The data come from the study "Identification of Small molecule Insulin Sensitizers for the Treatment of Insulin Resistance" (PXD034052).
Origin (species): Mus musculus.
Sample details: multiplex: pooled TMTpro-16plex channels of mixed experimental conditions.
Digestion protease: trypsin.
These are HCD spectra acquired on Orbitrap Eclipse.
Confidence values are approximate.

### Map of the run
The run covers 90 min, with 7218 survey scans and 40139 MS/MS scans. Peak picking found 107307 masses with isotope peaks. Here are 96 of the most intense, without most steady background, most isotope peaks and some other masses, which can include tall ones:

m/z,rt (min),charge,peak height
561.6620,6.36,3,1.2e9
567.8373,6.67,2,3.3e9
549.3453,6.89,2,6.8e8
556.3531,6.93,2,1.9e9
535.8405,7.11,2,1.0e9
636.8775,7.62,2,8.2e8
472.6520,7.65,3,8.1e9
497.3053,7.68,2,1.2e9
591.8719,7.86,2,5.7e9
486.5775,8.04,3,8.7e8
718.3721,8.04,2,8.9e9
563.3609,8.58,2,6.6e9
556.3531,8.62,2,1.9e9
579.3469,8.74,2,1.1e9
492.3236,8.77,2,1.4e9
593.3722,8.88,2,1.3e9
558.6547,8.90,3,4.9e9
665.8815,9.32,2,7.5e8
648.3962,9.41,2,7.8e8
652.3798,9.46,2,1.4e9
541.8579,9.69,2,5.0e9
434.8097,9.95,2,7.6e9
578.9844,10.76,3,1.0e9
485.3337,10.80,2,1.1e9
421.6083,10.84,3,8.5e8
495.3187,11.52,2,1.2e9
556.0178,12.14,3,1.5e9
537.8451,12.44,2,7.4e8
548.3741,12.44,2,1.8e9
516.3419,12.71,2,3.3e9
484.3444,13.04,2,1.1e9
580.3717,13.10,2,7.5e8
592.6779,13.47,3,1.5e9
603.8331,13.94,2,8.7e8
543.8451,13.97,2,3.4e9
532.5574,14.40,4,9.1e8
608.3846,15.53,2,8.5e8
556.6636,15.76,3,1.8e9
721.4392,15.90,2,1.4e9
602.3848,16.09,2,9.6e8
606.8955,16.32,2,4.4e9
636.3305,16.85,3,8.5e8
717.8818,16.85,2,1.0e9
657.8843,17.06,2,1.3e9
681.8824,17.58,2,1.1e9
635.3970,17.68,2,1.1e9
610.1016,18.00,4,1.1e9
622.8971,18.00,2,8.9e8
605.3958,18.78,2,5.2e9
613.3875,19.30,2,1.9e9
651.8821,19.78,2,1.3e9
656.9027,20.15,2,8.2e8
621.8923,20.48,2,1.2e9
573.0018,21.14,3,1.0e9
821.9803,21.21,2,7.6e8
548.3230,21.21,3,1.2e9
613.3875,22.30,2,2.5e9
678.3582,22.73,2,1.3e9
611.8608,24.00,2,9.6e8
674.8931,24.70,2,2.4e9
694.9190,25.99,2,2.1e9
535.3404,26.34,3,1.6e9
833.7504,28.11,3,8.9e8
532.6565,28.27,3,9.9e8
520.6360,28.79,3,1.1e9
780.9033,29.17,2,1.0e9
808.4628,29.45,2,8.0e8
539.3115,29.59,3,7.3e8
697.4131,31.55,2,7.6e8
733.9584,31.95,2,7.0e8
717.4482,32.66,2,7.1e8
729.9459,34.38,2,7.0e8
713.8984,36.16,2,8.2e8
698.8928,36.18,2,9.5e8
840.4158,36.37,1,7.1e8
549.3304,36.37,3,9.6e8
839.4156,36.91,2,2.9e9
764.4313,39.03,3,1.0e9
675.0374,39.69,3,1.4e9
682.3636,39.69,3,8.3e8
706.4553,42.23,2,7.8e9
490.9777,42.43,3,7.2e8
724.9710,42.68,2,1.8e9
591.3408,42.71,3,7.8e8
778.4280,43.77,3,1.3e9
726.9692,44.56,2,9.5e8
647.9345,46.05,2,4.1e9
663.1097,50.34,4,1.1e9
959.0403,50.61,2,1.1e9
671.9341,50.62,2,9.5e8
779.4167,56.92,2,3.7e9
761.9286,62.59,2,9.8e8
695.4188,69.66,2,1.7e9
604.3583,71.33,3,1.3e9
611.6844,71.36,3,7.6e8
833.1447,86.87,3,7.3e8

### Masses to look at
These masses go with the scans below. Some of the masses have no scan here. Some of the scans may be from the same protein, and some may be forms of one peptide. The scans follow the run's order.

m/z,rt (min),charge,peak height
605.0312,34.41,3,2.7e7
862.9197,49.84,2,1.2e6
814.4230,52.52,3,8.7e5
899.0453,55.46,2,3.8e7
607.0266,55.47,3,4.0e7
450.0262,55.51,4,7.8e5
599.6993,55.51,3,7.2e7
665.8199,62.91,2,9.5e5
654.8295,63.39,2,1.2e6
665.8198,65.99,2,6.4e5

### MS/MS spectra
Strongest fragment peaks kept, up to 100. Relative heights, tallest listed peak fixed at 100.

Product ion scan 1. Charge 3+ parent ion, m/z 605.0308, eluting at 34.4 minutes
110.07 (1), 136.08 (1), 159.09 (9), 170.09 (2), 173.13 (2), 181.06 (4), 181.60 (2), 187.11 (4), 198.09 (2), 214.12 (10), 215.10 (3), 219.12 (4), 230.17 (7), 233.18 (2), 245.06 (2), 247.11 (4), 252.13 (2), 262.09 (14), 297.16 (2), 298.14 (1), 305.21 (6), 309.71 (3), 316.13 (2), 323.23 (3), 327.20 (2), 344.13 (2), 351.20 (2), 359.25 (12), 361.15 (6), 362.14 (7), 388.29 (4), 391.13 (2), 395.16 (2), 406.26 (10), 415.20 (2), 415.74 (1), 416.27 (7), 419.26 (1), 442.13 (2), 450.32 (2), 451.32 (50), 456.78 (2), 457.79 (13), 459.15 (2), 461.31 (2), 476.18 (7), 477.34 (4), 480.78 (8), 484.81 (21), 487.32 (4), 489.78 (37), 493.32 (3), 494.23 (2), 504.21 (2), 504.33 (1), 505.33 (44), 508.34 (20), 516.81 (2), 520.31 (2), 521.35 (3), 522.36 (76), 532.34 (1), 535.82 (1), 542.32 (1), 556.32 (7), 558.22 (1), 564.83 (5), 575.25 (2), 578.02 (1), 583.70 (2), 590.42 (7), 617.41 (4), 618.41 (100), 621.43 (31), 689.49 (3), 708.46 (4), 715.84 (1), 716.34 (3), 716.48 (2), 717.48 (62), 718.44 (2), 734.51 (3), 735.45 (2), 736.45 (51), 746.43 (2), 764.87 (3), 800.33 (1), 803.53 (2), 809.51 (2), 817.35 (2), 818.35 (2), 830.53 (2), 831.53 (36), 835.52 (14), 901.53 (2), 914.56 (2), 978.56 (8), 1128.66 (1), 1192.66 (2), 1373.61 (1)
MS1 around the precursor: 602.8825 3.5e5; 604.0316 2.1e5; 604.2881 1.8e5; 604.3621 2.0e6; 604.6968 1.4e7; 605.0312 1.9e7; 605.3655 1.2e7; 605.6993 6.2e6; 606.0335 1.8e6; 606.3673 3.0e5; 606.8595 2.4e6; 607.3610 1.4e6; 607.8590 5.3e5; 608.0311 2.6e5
Best match: (+304.21)-TVIVNM(+15.99)VDVAK(+304.21)
Match confidence: 0.99
Labelled peaks:
  187.11 internal-VD-CO
  214.12 internal-VN
  215.10 internal-VD
  219.12 internal-M(+15.99)V-CO
  247.11 internal-M(+15.99)V
  262.09 internal-NM(+15.99)
  305.21 cleaved tag
  327.20 internal-IVN
  361.15 internal-VNM(+15.99)
  362.14 internal-M(+15.99)VD
  406.26 b1+
  451.32 y1+
  476.18 internal-NM(+15.99)VD
  477.34 a2+
  487.32 b2-H2O+
  505.33 b2+
  522.36 y2+
  583.70 precursor-CH4SO+++
  590.42 a3+
  618.41 b3+
  621.43 y3+
  689.49 a4+
  717.48 b4+
  718.44 y4-H2O+
  736.45 y4+
  803.53 a5+
  831.53 b5+
  835.52 y5+
  914.56 b6-CH4SO+
  978.56 b6+
  1128.66 b8-CH4SO+
  1192.66 b8+

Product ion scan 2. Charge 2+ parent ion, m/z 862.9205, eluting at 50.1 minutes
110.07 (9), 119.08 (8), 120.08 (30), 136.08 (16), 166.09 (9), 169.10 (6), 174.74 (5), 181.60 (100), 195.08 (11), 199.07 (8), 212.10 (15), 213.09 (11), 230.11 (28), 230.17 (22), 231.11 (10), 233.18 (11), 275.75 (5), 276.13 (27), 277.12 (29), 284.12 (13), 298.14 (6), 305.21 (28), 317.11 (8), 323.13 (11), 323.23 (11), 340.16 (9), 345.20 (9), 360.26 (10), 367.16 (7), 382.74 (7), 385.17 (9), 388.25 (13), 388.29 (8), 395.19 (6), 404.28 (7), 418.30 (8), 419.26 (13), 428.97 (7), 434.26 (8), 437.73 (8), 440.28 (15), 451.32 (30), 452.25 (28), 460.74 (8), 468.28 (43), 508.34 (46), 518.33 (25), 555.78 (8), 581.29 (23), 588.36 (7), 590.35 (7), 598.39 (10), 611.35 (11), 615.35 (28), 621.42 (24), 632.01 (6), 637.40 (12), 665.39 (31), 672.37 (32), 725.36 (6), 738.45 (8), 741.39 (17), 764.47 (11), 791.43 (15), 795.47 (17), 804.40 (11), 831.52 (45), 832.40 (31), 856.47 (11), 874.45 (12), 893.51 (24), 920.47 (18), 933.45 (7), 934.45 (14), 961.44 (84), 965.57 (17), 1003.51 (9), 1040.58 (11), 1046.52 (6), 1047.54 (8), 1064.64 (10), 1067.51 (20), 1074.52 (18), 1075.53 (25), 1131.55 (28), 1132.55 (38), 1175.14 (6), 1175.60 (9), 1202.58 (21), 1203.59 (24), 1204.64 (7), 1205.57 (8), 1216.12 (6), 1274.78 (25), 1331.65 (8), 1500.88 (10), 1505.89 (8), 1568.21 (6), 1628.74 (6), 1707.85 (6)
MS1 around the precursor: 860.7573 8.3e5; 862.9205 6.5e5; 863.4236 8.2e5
Best match: (+304.21)-YFGC(+57.02)ELGAQTQF
Match confidence: 0.99
Labelled peaks:
  120.08 imm F
  136.08 imm Y
  166.09 y1+
  276.13 y2-H2O+
  277.12 y2-NH3+
  305.21 cleaved tag
  395.19 y3+
  440.28 a1+
  468.28 b1+
  615.35 b2+
  672.37 b3+
  804.40 a4+
  832.40 b4+
  933.45 a5+
  961.44 b5+
  1046.52 a6+
  1074.52 b6+
  1131.55 b7+
  1132.55 b7+ 13C
  1202.58 b8+
  1203.59 b8+ 13C

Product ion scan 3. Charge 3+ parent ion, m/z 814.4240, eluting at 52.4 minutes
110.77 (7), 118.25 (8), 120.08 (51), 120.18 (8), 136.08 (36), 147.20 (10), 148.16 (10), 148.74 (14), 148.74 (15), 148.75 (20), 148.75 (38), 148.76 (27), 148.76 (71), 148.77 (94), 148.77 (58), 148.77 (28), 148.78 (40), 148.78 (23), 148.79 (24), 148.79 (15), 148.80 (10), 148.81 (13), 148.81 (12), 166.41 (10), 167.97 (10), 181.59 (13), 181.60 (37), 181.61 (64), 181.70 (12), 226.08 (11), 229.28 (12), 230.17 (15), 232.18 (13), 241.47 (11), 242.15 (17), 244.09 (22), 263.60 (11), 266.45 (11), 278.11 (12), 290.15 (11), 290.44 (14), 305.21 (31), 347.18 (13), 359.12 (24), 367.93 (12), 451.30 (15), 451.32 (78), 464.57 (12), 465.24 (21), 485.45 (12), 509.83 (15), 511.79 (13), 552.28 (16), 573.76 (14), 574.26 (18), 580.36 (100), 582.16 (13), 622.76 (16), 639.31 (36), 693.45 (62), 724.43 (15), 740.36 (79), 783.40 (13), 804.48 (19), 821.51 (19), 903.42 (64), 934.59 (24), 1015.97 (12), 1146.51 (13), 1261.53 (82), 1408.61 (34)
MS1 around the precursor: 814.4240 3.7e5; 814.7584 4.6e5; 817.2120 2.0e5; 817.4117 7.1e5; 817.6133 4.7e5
Best match: (+304.21)-C(+57.02)SSTYNEDFVLQLEK(+304.21)
Match confidence: 0.99
Labelled peaks:
  120.08 imm F
  136.08 imm Y
  226.08 internal-NE-H2O
  242.15 internal-LQ
  244.09 internal-NE
  278.11 internal-YN
  305.21 cleaved tag
  359.12 internal-NED
  451.32 y1+
  465.24 b1+
  552.28 b2+
  580.36 y2+
  639.31 b3+
  693.45 y3+
  740.36 b4+
  804.48 y4-NH3+
  821.51 y4+
  903.42 b5+
  934.59 y5+
  1146.51 b7+
  1261.53 b8+
  1408.61 b9+

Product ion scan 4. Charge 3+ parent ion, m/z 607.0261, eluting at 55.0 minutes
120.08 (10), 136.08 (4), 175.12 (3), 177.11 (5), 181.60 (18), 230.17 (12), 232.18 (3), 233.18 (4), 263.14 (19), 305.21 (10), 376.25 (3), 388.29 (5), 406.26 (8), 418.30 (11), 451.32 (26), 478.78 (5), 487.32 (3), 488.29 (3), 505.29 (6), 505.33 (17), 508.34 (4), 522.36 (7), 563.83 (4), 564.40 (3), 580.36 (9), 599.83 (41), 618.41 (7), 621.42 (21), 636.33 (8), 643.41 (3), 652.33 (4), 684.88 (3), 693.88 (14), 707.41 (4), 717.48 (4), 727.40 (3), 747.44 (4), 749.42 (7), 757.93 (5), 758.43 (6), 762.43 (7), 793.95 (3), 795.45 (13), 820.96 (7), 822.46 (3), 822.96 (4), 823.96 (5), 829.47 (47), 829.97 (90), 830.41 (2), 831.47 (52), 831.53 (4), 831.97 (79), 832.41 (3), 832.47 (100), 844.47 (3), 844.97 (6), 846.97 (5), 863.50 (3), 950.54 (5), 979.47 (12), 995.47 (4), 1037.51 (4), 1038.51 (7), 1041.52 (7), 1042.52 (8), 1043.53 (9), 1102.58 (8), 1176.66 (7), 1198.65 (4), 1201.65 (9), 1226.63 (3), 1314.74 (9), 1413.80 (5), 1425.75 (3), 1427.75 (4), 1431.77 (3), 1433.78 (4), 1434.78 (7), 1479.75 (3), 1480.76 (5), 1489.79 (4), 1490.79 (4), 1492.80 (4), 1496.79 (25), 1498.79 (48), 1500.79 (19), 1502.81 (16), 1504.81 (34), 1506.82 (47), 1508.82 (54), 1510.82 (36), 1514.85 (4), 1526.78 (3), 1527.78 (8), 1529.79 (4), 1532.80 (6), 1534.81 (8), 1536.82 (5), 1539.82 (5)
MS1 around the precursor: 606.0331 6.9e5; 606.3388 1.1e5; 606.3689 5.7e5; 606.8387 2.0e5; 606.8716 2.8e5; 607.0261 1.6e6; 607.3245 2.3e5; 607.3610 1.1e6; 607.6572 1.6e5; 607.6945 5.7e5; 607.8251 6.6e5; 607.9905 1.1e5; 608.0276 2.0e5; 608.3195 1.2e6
Best match: (+304.21)-TVIVNMVDVAK(+304.21) and a sodium ion in place of a proton (+21.982 Da), position not fixed by the fragments
Match confidence: 0.40
Labelled peaks:
  305.21 cleaved tag
  406.26 b1+
  451.32 y1+
  487.32 b2-H2O+
  505.33 b2+
  522.36 y2+
  618.41 b3+
  621.42 y3+
  707.41 y10++
  717.48 b4+
  758.43 y4+
  831.53 b5+
  1102.58 y7+
  1198.65 b8+
  1201.65 y8+
  1314.74 y9+
  1413.80 y10+

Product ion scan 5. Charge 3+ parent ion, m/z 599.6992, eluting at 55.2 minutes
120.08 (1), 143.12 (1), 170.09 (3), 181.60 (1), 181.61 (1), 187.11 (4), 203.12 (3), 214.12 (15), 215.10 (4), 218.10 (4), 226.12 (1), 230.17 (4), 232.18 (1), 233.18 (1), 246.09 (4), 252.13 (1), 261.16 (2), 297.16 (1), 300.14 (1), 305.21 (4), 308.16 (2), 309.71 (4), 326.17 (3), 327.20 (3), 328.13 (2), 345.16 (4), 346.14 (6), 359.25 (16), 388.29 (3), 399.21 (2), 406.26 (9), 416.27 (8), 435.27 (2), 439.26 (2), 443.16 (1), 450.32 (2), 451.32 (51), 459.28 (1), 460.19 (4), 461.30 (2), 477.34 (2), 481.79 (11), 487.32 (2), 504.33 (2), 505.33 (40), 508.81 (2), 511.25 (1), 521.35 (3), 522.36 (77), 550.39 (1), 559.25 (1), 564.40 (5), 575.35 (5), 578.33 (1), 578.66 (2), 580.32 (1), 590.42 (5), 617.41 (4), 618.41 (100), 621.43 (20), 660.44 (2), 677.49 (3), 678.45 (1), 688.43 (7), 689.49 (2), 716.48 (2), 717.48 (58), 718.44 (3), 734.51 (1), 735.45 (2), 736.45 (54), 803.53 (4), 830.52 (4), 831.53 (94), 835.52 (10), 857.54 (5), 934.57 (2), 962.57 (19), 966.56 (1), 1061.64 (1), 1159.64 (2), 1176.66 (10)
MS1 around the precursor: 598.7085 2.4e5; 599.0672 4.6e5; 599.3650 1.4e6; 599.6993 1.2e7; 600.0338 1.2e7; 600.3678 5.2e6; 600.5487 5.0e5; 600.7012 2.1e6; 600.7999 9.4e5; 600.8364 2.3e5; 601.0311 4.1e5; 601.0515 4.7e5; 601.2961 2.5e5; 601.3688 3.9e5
Against scan 1, the neutral mass is about 15.99 Da lighter. Shared peaks include scan 1's b3+, b4+, b5+, y1+, y2+, y3+, y4+ and y5+. Moved by the same mass: scan 1's b6+ to 962.57, b8+ to 1176.66.
Best match: (+304.21)-TVIVNMVDVAK(+304.21)
Match confidence: 0.99
Labelled peaks:
  187.11 internal-VD-CO
  214.12 internal-VN
  215.10 internal-VD
  218.10 internal-NM-CO
  246.09 internal-NM
  305.21 cleaved tag
  327.20 internal-IVN
  345.16 internal-VNM
  346.14 internal-MVD
  406.26 b1+
  451.32 y1+
  460.19 internal-NMVD
  477.34 a2+
  487.32 b2-H2O+
  505.33 b2+
  522.36 y2+
  590.42 a3+
  618.41 b3+
  621.43 y3+
  689.49 a4+
  717.48 b4+
  718.44 y4-H2O+
  736.45 y4+
  803.53 a5+
  831.53 b5+
  835.52 y5+
  934.57 a6+
  962.57 b6+
  966.56 y6+
  1061.64 b7+
  1159.64 b8-NH3+
  1176.66 b8+

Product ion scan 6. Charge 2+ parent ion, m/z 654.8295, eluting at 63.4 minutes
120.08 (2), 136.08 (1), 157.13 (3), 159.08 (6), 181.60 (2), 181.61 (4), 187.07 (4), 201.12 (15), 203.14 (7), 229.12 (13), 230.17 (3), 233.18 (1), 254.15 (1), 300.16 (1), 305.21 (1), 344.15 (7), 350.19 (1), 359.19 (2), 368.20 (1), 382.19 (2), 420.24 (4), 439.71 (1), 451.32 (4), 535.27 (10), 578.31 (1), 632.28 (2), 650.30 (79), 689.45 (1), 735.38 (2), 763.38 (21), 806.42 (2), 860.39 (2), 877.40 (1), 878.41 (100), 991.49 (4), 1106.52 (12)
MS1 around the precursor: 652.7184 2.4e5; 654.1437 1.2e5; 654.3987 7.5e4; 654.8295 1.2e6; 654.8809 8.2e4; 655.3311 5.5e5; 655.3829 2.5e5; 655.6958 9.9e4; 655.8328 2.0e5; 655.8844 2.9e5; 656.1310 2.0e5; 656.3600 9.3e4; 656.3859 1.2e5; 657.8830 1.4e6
Best match: (+304.21)-DDDIDIDAI
Match confidence: 0.99
Labelled peaks:
  159.08 internal-DA-CO
  187.07 internal-DA
  201.12 internal-DI-CO
  203.14 y2+
  229.12 internal-DI
  300.16 y3-H2O+
  305.21 cleaved tag
  344.15 internal-DDI
  420.24 b1+
  535.27 b2+
  632.28 b3-H2O+
  650.30 b3+
  735.38 a4+
  763.38 b4+
  860.39 b5-H2O+
  878.41 b5+
  991.49 b6+
  1106.52 b7+

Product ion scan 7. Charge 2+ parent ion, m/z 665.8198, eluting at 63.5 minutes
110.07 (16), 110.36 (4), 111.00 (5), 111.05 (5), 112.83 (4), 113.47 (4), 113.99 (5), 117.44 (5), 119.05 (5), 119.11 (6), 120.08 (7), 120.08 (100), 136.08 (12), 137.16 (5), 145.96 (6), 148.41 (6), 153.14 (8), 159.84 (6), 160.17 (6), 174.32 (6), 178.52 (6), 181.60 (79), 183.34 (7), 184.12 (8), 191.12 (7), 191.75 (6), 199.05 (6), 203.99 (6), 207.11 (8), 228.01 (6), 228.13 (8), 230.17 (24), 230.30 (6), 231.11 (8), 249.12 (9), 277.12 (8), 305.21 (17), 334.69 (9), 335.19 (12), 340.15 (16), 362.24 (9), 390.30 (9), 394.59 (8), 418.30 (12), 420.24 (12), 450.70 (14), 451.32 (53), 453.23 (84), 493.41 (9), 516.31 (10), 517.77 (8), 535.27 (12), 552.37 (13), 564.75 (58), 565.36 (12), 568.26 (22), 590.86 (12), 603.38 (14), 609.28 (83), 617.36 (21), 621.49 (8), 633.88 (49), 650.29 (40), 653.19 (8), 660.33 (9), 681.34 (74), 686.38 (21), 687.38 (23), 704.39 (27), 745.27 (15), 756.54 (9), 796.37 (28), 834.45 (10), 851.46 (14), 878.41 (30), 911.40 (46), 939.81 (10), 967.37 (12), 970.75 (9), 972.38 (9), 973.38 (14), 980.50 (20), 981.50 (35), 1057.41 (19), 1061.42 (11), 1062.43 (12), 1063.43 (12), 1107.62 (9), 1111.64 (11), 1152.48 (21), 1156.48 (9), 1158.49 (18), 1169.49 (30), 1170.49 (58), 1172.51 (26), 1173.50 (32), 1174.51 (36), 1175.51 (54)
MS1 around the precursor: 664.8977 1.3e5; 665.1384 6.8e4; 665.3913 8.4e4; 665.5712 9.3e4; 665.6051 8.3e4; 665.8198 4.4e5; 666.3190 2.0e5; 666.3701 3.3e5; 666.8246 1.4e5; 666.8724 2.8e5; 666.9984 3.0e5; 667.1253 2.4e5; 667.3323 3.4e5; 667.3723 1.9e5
Relative to scan 6, this peptide measures about 21.98 Da heavier. The peaks in common include that scan's b1+, b2+, b3+ and b5+.
Best match: (+304.21)-DDDIDIDAI plus a sodium ion in place of a proton (+21.982 Da), site not determined
Match confidence: 0.90
Labelled peaks:
  305.21 cleaved tag
  340.15 y3+
  420.24 b1+
  453.23 y4+
  535.27 b2+
  568.26 y5+
  650.29 b3+
  681.34 y6+
  796.37 y7+
  878.41 b5+
  911.40 y8+

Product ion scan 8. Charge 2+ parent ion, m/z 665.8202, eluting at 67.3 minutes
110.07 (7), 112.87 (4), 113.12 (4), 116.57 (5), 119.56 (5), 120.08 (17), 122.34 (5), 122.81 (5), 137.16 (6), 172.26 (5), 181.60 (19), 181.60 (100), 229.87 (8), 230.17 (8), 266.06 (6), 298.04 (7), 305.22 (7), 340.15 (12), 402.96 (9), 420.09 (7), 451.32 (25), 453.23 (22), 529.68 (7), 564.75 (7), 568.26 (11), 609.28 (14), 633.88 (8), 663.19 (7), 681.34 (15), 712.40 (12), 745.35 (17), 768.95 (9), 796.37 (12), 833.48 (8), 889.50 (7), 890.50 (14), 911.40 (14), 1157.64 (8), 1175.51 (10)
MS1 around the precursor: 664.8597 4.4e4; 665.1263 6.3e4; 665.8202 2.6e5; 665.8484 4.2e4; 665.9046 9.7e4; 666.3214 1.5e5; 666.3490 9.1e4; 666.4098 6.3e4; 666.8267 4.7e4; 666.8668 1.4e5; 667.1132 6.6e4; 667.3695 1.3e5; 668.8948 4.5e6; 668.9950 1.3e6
Same precursor as scan 7, but 4 min later. Shared peaks include scan 7's y3+, y4+, y5+, y6+, y7+ and y8+.
Best match: (+304.21)-DDDIDIDAI and a sodium ion in place of a proton (+21.982 Da), position not fixed by the fragments
Match confidence: 0.90
Labelled peaks:
  305.22 cleaved tag
  340.15 y3+
  453.23 y4+
  568.26 y5+
  681.34 y6+
  796.37 y7+
  911.40 y8+

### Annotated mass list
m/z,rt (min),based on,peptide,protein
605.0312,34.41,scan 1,(+304.21)-TVIVNM(+15.99)VDVAK(+304.21),Eif5
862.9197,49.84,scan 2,(+304.21)-YFGC(+57.02)ELGAQTQF,Eif5
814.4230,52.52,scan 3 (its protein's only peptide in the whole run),(+304.21)-C(+57.02)SSTYNEDFVLQLEK(+304.21),Evi5 (rests on one peptide)
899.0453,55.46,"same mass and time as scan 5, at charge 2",(+304.21)-TVIVNMVDVAK(+304.21),Eif5
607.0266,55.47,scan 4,(+304.21)-TVIVNMVDVAK(+304.21) + a sodium ion in place of a proton (+21.982 Da) (site open) (only a guess),"Eif5, if the peptide is right"
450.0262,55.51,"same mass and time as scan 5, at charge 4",(+304.21)-TVIVNMVDVAK(+304.21),Eif5
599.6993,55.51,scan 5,(+304.21)-TVIVNMVDVAK(+304.21),Eif5
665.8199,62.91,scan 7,"(+304.21)-DDDIDIDAI plus a sodium ion in place of a proton (+21.982 Da), site not determined",Eif5
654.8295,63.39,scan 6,(+304.21)-DDDIDIDAI,Eif5
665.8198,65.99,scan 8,"(+304.21)-DDDIDIDAI plus a sodium ion in place of a proton (+21.982 Da), site not determined",Eif5

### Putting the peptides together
- Scans 1, 2, 5, 6, 7 and 8: 3 peptides of Eukaryotic translation initiation factor 5 (Eif5, P59325). These scans cover residues 34-44, 56-67 and 421-429 of its 429 residues. Scan 4 may belong here too.